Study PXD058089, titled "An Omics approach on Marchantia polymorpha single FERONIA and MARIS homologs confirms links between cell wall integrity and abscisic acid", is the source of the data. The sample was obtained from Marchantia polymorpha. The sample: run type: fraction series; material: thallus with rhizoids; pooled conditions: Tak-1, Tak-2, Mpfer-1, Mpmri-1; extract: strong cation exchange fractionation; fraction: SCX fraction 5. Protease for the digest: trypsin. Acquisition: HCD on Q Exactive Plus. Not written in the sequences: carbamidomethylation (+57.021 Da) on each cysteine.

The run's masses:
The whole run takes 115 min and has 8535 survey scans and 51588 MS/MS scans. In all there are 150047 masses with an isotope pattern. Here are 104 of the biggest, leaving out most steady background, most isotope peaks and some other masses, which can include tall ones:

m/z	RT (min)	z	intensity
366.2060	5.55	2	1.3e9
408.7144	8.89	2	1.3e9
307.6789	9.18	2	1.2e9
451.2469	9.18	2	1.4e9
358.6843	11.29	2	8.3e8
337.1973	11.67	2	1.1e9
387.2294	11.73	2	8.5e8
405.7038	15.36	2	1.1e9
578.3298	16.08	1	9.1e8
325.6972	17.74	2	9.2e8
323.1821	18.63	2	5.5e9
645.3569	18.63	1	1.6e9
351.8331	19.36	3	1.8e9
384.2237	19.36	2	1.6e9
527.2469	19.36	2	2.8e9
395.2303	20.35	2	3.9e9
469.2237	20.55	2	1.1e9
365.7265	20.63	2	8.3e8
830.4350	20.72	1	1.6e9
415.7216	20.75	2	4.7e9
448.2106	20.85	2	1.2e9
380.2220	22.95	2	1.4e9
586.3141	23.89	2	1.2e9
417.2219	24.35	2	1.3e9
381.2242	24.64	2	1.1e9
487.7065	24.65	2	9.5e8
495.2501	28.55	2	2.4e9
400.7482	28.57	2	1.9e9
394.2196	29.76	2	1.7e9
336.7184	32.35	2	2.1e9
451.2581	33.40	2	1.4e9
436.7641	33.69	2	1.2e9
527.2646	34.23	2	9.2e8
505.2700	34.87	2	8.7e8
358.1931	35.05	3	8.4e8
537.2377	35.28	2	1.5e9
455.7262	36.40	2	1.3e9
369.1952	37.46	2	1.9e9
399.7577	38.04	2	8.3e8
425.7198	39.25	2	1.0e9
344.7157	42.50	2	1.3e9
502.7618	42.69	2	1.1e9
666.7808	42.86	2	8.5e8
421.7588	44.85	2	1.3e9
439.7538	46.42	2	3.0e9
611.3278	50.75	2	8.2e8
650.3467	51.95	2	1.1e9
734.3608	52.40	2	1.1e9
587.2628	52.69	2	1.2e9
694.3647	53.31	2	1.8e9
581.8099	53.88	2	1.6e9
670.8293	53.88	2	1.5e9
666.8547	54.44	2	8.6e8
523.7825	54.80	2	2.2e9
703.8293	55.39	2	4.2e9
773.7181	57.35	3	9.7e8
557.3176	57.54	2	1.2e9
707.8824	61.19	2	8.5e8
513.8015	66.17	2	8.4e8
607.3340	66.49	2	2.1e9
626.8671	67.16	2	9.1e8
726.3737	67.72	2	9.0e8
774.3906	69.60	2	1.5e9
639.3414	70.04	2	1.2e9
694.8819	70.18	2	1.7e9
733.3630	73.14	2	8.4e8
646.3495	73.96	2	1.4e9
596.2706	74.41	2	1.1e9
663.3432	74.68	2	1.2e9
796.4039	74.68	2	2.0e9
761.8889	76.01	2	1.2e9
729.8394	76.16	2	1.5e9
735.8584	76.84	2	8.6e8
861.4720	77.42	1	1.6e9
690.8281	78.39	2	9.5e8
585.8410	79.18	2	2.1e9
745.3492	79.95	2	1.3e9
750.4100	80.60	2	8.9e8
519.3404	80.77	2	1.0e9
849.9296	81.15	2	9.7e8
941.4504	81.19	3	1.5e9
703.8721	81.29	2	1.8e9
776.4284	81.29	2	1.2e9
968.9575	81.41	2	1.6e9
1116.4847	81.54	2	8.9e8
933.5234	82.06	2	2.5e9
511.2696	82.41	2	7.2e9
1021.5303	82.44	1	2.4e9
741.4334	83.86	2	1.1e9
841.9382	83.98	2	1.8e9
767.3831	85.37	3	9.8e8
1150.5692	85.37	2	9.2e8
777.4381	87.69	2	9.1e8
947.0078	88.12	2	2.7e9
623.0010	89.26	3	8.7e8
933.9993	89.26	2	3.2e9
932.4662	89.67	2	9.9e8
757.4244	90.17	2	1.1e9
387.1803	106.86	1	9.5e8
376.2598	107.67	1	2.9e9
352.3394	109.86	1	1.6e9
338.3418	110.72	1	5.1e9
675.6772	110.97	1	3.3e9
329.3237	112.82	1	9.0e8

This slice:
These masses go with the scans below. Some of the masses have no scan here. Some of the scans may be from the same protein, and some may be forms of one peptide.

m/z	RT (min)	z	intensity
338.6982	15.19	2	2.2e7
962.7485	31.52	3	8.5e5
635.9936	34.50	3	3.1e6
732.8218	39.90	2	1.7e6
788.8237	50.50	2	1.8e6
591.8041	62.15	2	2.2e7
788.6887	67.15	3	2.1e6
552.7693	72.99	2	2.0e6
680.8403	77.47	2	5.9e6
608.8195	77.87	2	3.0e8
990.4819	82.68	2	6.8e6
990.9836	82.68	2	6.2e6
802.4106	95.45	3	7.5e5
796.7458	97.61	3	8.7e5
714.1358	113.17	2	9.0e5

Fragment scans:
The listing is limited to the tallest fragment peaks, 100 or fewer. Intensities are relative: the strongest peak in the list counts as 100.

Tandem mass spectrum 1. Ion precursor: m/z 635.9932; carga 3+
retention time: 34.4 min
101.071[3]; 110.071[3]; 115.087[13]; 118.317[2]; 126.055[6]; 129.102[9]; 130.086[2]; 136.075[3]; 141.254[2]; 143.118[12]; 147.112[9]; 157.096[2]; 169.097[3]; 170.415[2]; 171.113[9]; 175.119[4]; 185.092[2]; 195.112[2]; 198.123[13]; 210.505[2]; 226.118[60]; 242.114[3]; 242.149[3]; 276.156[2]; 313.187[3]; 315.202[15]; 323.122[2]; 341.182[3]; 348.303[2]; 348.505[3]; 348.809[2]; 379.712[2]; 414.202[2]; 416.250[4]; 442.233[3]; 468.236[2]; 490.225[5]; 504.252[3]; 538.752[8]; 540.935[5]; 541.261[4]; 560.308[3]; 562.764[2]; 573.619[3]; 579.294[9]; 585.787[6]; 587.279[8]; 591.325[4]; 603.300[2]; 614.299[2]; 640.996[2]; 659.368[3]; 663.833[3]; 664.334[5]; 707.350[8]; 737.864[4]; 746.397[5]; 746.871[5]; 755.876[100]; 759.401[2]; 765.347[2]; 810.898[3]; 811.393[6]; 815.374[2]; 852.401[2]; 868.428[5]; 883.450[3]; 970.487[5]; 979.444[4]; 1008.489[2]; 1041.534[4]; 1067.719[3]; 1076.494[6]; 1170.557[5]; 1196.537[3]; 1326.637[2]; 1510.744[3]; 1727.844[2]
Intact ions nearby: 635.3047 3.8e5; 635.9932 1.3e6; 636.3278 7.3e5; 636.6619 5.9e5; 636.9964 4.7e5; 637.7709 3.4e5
Possible peptides: {"VAPQPSGVEASHSVGSTPAK": 0.99}
Protein: RING-type E3 ubiquitin transferase (Mp_4g17090, A0AAF6BAR0)
Peak identities: 147.112 y1; 315.202 y3; 416.250 y4; 560.308 y6; 659.368 y7; 746.397 y8; 883.450 y9; 442.233 y9 2+; 970.487 y10; 1041.534 y11; 1170.557 y12; 585.787 y12 2+; 663.833 y14 2+; 707.350 y15 2+; 1510.744 y16; 755.876 y16 2+; 868.428 y18 2+; 579.294 y18 3+; 171.113 b2; 129.102 y1-H2O; 130.086 y1-NH3; 746.871 y16-H2O 2+; 810.898 y17-H2O 2+; 811.393 y17-NH3 2+; 143.118 a2; 157.096 GV internal; 169.097 AP internal; 185.092 PS internal; 198.123 PQ-CO internal; 226.118 PQ internal; 242.114 PSG internal; 341.182 PSGV internal; 541.261 PSGVEA internal; 101.071 Imm-Q; 110.071 Imm-H; 664.334 y14 2+ isotope

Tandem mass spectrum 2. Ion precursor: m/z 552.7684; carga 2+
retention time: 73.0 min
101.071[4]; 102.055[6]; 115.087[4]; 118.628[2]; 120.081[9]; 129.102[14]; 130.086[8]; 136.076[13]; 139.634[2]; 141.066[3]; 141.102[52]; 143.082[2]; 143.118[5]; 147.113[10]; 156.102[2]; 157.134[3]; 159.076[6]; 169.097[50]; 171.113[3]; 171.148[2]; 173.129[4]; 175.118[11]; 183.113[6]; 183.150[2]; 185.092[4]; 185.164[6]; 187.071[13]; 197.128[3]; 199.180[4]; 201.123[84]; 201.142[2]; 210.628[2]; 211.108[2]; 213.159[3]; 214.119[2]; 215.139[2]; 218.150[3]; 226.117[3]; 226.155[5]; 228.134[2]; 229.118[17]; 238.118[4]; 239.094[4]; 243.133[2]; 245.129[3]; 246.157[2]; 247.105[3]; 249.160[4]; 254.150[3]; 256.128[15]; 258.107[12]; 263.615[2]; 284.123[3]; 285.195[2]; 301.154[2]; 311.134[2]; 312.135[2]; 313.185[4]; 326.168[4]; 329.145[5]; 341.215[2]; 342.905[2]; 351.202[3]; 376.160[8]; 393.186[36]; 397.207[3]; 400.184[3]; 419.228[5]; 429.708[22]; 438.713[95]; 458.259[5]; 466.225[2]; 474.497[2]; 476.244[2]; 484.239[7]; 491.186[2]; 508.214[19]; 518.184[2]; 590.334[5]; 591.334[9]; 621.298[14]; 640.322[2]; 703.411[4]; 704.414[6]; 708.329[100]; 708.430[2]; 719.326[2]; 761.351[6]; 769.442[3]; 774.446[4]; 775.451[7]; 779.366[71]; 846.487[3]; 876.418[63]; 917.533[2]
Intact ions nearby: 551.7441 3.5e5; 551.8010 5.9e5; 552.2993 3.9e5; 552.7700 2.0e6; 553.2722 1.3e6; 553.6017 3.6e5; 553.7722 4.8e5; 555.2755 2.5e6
Possible peptides: {"EGPISLGSCGK": 0.50}
Protein: Ubiquitin carboxyl-terminal hydrolase (AXG93_3833s1180, A0A176VJV8), if the peptide is right
Peak identities: 147.113 y1; 508.214 y5; 621.298 y6; 708.329 y7; 187.071 b2; 284.123 b3; 397.207 b4; 484.239 b5; 129.102 y1-H2O; 130.086 y1-NH3; 491.186 y5-NH3; 466.225 b5-H2O; 102.055 a1; 159.076 a2; 256.128 a3

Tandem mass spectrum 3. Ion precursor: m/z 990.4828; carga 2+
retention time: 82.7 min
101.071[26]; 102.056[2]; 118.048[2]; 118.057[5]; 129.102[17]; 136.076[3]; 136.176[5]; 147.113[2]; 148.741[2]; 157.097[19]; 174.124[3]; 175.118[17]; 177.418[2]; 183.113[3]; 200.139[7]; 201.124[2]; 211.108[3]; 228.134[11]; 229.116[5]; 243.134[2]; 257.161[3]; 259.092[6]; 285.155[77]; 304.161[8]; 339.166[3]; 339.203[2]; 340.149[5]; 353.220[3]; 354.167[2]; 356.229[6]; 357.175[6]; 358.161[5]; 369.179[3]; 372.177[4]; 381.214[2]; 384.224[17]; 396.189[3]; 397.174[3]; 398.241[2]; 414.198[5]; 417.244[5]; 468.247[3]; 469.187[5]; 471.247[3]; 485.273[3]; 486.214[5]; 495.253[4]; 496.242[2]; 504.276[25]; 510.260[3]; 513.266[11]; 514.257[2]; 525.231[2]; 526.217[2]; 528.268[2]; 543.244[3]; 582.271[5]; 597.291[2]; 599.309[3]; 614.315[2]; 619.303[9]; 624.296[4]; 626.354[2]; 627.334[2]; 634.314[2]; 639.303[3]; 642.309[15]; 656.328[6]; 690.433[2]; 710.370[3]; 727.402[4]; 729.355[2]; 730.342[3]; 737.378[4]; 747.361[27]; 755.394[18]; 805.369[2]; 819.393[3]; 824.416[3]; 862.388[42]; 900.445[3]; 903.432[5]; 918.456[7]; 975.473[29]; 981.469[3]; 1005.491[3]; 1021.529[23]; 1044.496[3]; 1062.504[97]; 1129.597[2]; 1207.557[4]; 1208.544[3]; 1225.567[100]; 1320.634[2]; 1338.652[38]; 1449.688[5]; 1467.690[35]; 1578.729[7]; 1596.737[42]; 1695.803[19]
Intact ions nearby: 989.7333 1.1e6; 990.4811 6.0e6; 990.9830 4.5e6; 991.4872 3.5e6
Possible peptides: {"GVQVEELYSLDQDSLER": 0.99}
Protein: Ubiquitin carboxyl-terminal hydrolase (AXG93_3833s1180, A0A176VJV8)
Peak identities: 175.118 y1; 304.161 y2; 417.244 y3; 504.276 y4; 619.303 y5; 747.361 y6; 862.388 y7; 975.473 y8; 1062.504 y9; 1225.567 y10; 1338.652 y11; 1467.690 y12; 1596.737 y13; 1695.803 y14; 157.097 b2; 285.155 b3; 384.224 b4; 513.266 b5; 642.309 b6; 755.394 b7; 918.456 b8; 1005.491 b9; 729.355 y6-H2O; 730.342 y6-NH3; 1044.496 y9-H2O; 1207.557 y10-H2O; 1208.544 y10-NH3; 1320.634 y11-H2O; 1449.688 y12-H2O; 1578.729 y13-H2O; 903.432 y15-H2O 2+; 495.253 b5-H2O; 496.242 b5-NH3; 624.296 b6-H2O; 737.378 b7-H2O; 900.445 b8-H2O; 129.102 a2; 257.161 a3; 356.229 a4; 485.273 a5; 614.315 a6; 981.469 parent-H2O 2+; 183.113 SL-H2O internal; 200.139 VQ-CO internal; 201.124 SL internal; 211.108 VE-H2O internal; 228.134 VQ internal; 229.116 VE internal; 243.134 EL internal; 259.092 EE internal; 339.166 QVE-H2O internal; 340.149 VEE-H2O internal; 354.167 EEL-H2O internal; 357.175 QVE internal; 358.161 VEE internal; 372.177 EEL internal; 471.247 VEEL internal; 101.071 Imm-Q; 102.056 Imm-E; 136.076 Imm-Y

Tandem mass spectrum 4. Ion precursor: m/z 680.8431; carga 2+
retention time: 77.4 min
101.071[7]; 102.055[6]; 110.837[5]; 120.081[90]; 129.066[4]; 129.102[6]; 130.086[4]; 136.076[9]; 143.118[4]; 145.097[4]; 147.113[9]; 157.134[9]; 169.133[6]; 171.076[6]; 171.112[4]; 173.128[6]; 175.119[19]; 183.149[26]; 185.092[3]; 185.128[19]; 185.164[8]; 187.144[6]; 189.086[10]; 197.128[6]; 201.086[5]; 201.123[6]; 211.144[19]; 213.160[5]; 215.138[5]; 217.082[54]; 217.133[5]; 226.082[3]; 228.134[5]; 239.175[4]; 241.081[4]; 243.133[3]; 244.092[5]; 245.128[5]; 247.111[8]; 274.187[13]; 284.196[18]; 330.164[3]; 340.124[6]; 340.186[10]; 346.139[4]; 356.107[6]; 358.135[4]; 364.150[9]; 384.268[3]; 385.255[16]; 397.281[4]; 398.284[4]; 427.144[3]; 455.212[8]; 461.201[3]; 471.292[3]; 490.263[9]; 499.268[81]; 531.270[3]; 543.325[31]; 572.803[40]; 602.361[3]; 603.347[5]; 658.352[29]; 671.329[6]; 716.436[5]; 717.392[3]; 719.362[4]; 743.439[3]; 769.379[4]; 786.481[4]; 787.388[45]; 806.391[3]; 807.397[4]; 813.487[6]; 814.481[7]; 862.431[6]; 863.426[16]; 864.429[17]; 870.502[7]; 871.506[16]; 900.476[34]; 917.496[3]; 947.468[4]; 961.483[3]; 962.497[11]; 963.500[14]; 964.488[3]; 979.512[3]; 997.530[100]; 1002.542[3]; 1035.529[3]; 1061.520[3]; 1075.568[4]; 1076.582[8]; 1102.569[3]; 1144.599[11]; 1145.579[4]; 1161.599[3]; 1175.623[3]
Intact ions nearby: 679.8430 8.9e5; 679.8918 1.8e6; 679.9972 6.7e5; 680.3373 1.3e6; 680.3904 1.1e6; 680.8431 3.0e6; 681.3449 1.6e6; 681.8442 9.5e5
Possible peptides: {"TDFPLEDGTPLR": 0.99}
Protein: Uncharacterized protein (AXG93_2550s1300, A0A176VN93)
Peak identities: 175.119 y1; 385.255 y3; 543.325 y5; 658.352 y6; 787.388 y7; 900.476 y8; 997.530 y9; 499.268 y9 2+; 1144.599 y10; 572.803 y10 2+; 217.082 b2; 364.150 b3; 461.201 b4; 769.379 y7-H2O; 979.512 y9-H2O; 490.263 y9-H2O 2+; 346.139 b3-H2O; 189.086 a2; 183.149 PL-CO internal; 211.144 PL internal; 215.138 LE-CO internal; 217.133 FP-CO internal; 243.133 LE internal; 245.128 FP internal; 340.186 PLE internal; 455.212 PLED internal; 102.055 Imm-E; 120.081 Imm-F

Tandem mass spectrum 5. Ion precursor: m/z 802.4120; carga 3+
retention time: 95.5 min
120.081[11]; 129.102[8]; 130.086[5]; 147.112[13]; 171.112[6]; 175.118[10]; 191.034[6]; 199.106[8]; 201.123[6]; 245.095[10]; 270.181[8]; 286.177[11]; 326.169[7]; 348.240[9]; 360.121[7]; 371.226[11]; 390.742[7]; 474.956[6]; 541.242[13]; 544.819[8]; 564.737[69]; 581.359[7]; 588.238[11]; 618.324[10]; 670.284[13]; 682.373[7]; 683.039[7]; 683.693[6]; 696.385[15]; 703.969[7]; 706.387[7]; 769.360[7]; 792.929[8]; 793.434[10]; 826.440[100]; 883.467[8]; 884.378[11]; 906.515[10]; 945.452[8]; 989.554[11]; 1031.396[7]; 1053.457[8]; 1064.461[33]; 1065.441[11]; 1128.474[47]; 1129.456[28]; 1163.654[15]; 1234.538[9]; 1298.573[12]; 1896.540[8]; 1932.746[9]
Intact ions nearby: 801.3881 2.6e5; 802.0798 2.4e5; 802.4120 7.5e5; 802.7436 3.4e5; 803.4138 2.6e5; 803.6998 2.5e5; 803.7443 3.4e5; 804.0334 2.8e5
Possible peptides: {"VGITPDLPLTVGLPM(+15.99)DVESFCK at M+1": 0.98}
Protein: C-terminal processing peptidase (Mp_6g10620, A0AAF6BQM9)
Peak identities: 147.112 y1; 541.242 y4; 670.284 y5; 769.360 y6; 884.378 y7; 1128.474 y9; 564.737 y9 2+; 1298.573 y11; 270.181 b3; 371.226 b4; 696.385 b7; 793.434 b8; 906.515 b9; 1163.654 b12; 130.086 y1-NH3; 1064.461 y9-CH4SO; 989.554 b10-H2O; 129.102 a2; 171.112 GI internal; 199.106 TP internal; 201.123 TV internal; 245.095 PM(+15.99) internal; 326.169 PDL internal; 360.121 PM(+15.99)D internal; 581.359 PLTVGL internal; 120.081 Imm-F

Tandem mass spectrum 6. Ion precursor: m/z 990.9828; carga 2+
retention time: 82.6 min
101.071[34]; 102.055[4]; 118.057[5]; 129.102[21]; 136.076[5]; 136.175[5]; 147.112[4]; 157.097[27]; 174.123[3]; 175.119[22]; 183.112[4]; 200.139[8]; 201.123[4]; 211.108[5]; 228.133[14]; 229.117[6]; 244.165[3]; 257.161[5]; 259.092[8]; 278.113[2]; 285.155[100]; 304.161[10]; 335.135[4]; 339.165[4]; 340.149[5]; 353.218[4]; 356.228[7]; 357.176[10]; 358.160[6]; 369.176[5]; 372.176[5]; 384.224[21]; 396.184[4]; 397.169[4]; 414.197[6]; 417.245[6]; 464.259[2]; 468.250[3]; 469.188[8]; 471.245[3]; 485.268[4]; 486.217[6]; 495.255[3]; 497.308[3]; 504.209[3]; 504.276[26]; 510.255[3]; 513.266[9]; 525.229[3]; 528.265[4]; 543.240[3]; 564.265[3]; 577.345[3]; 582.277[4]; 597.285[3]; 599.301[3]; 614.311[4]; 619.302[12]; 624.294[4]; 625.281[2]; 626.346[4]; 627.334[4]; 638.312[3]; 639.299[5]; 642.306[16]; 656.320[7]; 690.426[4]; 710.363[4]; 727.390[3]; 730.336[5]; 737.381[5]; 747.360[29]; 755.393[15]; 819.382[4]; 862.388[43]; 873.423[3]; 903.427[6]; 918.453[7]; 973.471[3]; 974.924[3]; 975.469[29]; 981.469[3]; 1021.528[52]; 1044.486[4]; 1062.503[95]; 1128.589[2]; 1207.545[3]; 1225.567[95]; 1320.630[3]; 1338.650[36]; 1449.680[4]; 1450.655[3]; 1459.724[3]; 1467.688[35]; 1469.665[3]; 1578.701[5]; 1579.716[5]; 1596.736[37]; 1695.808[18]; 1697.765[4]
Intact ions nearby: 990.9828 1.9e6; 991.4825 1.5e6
Possible peptides: {"GVQVEELYSLDQDSLER at M+1": 0.99}
Protein: Ubiquitin carboxyl-terminal hydrolase (AXG93_3833s1180, A0A176VJV8)
Peak identities: 175.119 y1; 304.161 y2; 417.245 y3; 504.276 y4; 619.302 y5; 747.360 y6; 862.388 y7; 975.469 y8; 1062.503 y9; 1225.567 y10; 1338.650 y11; 1467.688 y12; 1596.736 y13; 1695.808 y14; 157.097 b2; 285.155 b3; 384.224 b4; 513.266 b5; 642.306 b6; 755.393 b7; 918.453 b8; 730.336 y6-NH3; 1044.486 y9-H2O; 1207.545 y10-H2O; 1320.630 y11-H2O; 1449.680 y12-H2O; 1450.655 y12-NH3; 1579.716 y13-NH3; 903.427 y15-H2O 2+; 495.255 b5-H2O; 624.294 b6-H2O; 625.281 b6-NH3; 737.381 b7-H2O; 129.102 a2; 257.161 a3; 356.228 a4; 485.268 a5; 614.311 a6; 981.469 parent-H2O 2+; 183.112 SL-H2O internal; 200.139 VQ-CO internal; 201.123 SL internal; 211.108 VE-H2O internal; 228.133 VQ internal; 229.117 VE internal; 259.092 EE internal; 339.165 QVE-H2O internal; 340.149 VEE-H2O internal; 357.176 QVE internal; 358.160 VEE internal; 372.176 EEL internal; 471.245 VEEL internal; 486.217 QVEE internal; 101.071 Imm-Q; 102.055 Imm-E; 136.076 Imm-Y

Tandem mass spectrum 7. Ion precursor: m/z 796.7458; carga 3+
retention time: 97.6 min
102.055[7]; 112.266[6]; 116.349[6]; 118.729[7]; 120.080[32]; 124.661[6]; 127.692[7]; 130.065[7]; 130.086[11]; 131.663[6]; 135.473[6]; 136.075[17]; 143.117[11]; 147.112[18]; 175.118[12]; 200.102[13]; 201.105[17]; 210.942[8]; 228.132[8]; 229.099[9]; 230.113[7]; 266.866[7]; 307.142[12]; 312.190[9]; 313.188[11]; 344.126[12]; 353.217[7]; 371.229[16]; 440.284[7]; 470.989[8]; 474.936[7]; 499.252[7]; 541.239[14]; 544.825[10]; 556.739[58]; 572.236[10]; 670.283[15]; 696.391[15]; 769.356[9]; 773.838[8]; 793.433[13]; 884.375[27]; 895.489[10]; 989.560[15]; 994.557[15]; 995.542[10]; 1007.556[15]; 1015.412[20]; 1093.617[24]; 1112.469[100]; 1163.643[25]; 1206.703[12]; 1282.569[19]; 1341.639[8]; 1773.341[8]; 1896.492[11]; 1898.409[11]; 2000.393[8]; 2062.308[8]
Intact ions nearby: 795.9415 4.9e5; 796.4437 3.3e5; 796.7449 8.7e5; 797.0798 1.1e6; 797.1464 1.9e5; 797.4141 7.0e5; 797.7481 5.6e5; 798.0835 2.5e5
Possible peptides: {"VGITPDLPLTVGLPMDVESFCK": 0.99}
Protein: C-terminal processing peptidase (Mp_6g10620, A0AAF6BQM9)
Peak identities: 147.112 y1; 307.142 y2; 541.239 y4; 670.283 y5; 769.356 y6; 884.375 y7; 1015.412 y8; 1112.469 y9; 556.739 y9 2+; 1282.569 y11; 371.229 b4; 696.391 b7; 793.433 b8; 1007.556 b10; 1163.643 b12; 130.086 y1-NH3; 353.217 b4-H2O; 989.560 b10-H2O; 201.105 PM-CO internal; 229.099 PM internal; 312.190 ITP internal; 344.126 PMD internal; 572.236 PMDVE internal; 102.055 Imm-E; 120.080 Imm-F

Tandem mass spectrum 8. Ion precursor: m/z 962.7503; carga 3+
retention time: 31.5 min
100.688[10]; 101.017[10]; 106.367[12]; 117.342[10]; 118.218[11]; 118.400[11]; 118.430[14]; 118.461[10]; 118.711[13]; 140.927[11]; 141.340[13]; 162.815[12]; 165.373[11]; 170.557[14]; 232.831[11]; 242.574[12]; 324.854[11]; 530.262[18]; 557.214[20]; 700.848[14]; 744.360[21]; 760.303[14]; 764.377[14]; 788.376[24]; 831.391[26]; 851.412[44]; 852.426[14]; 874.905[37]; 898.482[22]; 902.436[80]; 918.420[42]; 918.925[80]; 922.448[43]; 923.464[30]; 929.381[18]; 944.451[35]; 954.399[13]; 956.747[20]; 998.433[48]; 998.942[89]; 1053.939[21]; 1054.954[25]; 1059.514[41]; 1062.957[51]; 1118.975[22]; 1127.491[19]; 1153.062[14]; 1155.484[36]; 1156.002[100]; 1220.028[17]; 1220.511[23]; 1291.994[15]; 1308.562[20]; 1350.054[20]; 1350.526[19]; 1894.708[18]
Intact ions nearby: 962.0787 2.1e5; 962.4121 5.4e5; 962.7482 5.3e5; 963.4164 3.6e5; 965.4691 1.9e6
Possible peptides: {"VSDGSEGQECSSSSSGANVHAGSVTASSSR at M+2": 0.90}
Protein: RING-type E3 ubiquitin transferase (Mp_4g17090, A0AAF6BAR0)
Peak identities: 851.412 y9; 922.448 y10; 1059.514 y11; 530.262 y11 2+; 700.848 y15 2+; 744.360 y16 2+; 831.391 y18 2+; 874.905 y19 2+; 918.420 y20 2+; 998.433 y21 2+; 1062.957 y22 2+; 1155.484 y24 2+; 1220.028 y25 2+; 760.303 b8; 1053.939 y22-H2O 2+; 557.214 b6-H2O; 918.925 y20 2+ isotope; 998.942 y21 2+ isotope

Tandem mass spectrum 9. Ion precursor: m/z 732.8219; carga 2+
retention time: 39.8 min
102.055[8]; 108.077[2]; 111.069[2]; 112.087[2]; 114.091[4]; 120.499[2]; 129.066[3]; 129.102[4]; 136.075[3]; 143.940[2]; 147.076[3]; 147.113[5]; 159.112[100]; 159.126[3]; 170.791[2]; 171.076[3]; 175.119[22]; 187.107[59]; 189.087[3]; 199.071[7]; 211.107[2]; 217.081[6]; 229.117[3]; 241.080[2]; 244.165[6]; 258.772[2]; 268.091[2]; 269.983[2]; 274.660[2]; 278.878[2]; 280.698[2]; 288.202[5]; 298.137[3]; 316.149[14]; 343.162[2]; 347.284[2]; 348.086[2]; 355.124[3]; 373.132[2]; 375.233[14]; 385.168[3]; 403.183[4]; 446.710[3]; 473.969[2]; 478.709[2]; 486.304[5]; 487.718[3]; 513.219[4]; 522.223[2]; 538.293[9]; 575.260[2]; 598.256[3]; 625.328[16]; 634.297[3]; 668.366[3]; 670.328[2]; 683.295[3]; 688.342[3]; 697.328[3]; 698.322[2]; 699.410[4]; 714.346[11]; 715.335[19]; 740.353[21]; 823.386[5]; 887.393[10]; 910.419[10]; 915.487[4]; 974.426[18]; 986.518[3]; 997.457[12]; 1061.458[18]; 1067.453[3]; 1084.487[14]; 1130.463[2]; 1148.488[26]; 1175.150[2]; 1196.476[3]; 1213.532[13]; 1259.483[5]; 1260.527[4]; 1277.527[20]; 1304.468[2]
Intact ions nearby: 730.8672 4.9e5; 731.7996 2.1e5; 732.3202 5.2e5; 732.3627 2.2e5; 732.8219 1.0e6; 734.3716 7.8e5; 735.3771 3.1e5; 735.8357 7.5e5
Possible peptides: {"SVESSSM(+15.99)DSYSLR at M+1": 0.99}
Protein: RING-type E3 ubiquitin transferase (Mp_4g17090, A0AAF6BAR0)
Peak identities: 175.119 y1; 288.202 y2; 375.233 y3; 538.293 y4; 625.328 y5; 740.353 y6; 887.393 y7; 974.426 y8; 487.718 y8 2+; 1061.458 y9; 1148.488 y10; 1277.527 y11; 187.107 b2; 316.149 b3; 403.183 b4; 910.419 y8-CH4SO; 478.709 y8-H2O 2+; 997.457 y9-CH4SO; 522.223 y9-H2O 2+; 1084.487 y10-CH4SO; 1130.463 y10-H2O; 1213.532 y11-CH4SO; 298.137 b3-H2O; 385.168 b4-H2O; 159.112 a2; 189.087 ES-CO internal; 199.071 ES-H2O internal; 211.107 VE-H2O internal; 217.081 ES internal; 229.117 VE internal; 102.055 Imm-E; 112.087 Imm-R-NH3; 136.075 Imm-Y

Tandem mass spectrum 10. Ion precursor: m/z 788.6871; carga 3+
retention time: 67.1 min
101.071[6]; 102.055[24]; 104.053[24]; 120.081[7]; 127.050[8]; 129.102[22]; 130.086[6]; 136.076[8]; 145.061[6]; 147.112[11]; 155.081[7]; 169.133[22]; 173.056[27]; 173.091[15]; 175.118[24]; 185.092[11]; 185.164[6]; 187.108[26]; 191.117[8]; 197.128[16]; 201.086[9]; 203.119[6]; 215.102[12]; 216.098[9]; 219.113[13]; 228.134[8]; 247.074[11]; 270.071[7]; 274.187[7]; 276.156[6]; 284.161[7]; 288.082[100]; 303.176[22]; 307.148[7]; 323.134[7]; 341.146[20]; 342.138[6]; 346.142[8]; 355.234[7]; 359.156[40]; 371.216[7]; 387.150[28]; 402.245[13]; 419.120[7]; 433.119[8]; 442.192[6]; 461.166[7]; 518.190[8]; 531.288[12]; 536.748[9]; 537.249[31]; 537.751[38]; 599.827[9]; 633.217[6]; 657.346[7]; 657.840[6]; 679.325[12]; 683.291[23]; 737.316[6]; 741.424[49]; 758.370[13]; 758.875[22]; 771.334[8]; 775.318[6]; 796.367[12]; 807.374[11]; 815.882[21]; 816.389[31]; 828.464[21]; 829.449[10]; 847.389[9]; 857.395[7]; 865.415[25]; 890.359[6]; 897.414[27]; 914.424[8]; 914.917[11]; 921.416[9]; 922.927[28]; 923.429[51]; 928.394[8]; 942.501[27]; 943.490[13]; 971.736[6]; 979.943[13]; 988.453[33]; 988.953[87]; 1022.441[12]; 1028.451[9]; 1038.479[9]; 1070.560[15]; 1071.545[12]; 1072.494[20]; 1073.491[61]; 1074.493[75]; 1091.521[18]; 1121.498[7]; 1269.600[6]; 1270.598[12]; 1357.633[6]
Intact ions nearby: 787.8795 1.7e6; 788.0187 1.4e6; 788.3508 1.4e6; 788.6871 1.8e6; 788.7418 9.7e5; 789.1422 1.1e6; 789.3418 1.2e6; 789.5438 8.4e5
Possible peptides: {"GDDVMDVDSDDKQNSPLEQVR at M+2": 0.99}
Protein: Ubiquitin carboxyl-terminal hydrolase (AXG93_3833s1180, A0A176VJV8)
Peak identities: 175.118 y1; 274.187 y2; 402.245 y3; 531.288 y4; 741.424 y6; 371.216 y6 2+; 828.464 y7; 942.501 y8; 1070.560 y9; 599.827 y10 2+; 657.346 y11 2+; 758.370 y13 2+; 815.882 y14 2+; 865.415 y15 2+; 922.927 y16 2+; 988.453 y17 2+; 173.056 b2; 288.082 b3; 387.150 b4; 518.190 b5; 633.217 b6; 807.374 y14-NH3 2+; 914.424 y16-NH3 2+; 979.943 y17-NH3 2+; 270.071 b3-H2O; 145.061 a2; 359.156 a4; 346.142 DVM internal; 433.119 DSDD internal; 461.166 DDVM internal; 101.071 Imm-Q; 102.055 Imm-E; 104.053 Imm-M; 758.875 y13 2+ isotope; 816.389 y14 2+ isotope; 923.429 y16 2+ isotope; 988.953 y17 2+ isotope

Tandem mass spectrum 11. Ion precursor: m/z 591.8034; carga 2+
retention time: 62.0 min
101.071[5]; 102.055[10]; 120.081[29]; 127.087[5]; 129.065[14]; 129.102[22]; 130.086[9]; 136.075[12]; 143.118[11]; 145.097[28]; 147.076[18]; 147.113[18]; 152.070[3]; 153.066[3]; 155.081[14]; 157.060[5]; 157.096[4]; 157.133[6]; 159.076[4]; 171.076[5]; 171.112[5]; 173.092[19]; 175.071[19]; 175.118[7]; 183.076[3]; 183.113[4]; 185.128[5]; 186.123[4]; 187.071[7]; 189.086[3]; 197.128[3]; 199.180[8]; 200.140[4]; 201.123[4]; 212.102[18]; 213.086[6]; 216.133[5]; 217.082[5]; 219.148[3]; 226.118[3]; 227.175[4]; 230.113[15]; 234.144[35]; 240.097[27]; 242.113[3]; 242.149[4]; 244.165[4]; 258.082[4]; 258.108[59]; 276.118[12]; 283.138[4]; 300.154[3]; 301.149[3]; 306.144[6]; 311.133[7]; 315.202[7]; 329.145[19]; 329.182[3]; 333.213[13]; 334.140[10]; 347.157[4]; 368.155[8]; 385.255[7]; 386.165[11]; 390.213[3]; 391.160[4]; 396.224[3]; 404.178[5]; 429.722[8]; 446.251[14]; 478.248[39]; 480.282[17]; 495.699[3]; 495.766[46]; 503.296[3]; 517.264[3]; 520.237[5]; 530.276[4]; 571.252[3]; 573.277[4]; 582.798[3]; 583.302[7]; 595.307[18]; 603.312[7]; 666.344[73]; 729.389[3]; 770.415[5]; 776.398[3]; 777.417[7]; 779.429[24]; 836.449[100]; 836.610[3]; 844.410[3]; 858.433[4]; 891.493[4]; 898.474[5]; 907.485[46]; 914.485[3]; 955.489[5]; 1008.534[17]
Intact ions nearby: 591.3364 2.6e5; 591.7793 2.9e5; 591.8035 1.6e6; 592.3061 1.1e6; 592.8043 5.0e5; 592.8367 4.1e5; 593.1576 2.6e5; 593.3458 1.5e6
Possible peptides: no confident match

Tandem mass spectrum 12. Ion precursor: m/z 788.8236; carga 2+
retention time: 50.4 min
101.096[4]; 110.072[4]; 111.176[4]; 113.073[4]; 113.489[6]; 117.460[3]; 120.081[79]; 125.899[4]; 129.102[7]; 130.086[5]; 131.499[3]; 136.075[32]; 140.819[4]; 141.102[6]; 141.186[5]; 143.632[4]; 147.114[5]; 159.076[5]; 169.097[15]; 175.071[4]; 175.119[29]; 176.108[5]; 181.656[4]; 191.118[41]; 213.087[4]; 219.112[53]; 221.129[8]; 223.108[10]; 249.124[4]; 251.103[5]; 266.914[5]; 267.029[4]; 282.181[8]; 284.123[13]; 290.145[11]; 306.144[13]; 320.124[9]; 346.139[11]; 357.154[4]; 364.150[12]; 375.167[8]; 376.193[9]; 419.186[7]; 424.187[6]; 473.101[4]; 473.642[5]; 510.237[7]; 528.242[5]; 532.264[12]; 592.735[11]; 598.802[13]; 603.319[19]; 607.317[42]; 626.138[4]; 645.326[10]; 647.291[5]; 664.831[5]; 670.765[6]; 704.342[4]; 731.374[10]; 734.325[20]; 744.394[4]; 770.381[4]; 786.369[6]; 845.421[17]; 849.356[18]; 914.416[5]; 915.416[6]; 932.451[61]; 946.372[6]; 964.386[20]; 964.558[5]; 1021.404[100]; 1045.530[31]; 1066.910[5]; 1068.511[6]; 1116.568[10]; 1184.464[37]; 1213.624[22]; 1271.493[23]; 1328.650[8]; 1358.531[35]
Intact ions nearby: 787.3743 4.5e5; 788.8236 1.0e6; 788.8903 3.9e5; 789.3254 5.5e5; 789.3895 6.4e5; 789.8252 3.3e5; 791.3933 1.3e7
Possible peptides: {"FASSYGDDSDLEDR": 0.99}
Protein: RING-type E3 ubiquitin transferase (Mp_4g17090, A0AAF6BAR0)
Peak identities: 175.119 y1; 290.145 y2; 419.186 y3; 532.264 y4; 647.291 y5; 734.325 y6; 849.356 y7; 964.386 y8; 1021.404 y9; 1184.464 y10; 592.735 y10 2+; 1271.493 y11; 1358.531 y12; 219.112 b2; 306.144 b3; 946.372 y8-H2O; 670.765 y12-H2O 2+; 375.167 b4-H2O; 191.118 a2; 159.076 AS internal; 175.071 SS internal; 223.108 SY-CO internal; 251.103 SY internal; 120.081 Imm-F; 136.075 Imm-Y
Further peaks fit a co-eluting peptide: FTDPALSNQGAVNSR, charge 2, m/z 788.89; its peaks: 249.124 b2; 364.150 b3; 376.193 y3; 603.319 y6; 645.326 b6; 731.374 y7; 845.421 y8; 932.451 y9; 1045.530 y10; 1116.568 y11; 1213.624 y12; 1328.650 y13

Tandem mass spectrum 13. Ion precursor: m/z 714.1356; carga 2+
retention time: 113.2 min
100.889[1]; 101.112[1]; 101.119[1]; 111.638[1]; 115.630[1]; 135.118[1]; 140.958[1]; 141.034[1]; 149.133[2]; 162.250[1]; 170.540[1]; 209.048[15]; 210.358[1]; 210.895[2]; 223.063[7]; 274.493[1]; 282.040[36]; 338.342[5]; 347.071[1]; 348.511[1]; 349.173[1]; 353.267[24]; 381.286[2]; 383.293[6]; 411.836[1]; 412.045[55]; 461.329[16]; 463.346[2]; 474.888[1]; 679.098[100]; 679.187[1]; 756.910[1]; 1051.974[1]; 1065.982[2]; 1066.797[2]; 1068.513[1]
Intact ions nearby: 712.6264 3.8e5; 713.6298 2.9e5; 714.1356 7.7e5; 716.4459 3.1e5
Possible peptides: not identified

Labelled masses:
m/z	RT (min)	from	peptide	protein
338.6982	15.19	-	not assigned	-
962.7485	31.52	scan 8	VSDGSEGQECSSSSSGANVHAGSVTASSSR at M+2	RING-type E3 ubiquitin transferase (A0AAF6BAR0)
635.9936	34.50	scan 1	VAPQPSGVEASHSVGSTPAK	RING-type E3 ubiquitin transferase (A0AAF6BAR0)
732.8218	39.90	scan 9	SVESSSM(+15.99)DSYSLR at M+1	RING-type E3 ubiquitin transferase (A0AAF6BAR0)
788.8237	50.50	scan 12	FASSYGDDSDLEDR	RING-type E3 ubiquitin transferase (A0AAF6BAR0)
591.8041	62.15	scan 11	not assigned	-
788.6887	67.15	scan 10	GDDVMDVDSDDKQNSPLEQVR at M+2	Ubiquitin carboxyl-terminal hydrolase (A0A176VJV8)
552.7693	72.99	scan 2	EGPISLGSCGK (uncertain)	Ubiquitin carboxyl-terminal hydrolase (A0A176VJV8), if the peptide is right
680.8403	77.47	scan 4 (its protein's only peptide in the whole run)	TDFPLEDGTPLR	Uncharacterized protein (A0A176VN93) (rests on one peptide)
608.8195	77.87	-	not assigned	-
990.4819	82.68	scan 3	GVQVEELYSLDQDSLER	Ubiquitin carboxyl-terminal hydrolase (A0A176VJV8)
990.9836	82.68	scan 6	GVQVEELYSLDQDSLER at M+1	Ubiquitin carboxyl-terminal hydrolase (A0A176VJV8)
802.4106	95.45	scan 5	VGITPDLPLTVGLPM(+15.99)DVESFCK at M+1	C-terminal processing peptidase (A0AAF6BQM9)
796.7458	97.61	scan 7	VGITPDLPLTVGLPMDVESFCK	C-terminal processing peptidase (A0AAF6BQM9)
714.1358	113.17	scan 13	not assigned	-

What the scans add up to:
- Scans 1, 8, 9 and 12: 4 peptides of RING-type E3 ubiquitin transferase (Mp_4g17090, A0AAF6BAR0). These scans cover residues 120-133, 237-249 and 367-416 of its 441 residues.
- Scans 3, 6 and 10: 2 peptides of Ubiquitin carboxyl-terminal hydrolase (AXG93_3833s1180, A0A176VJV8). These scans cover residues 144-160 and 374-394 of its 460 residues. Scan 2 may belong here too.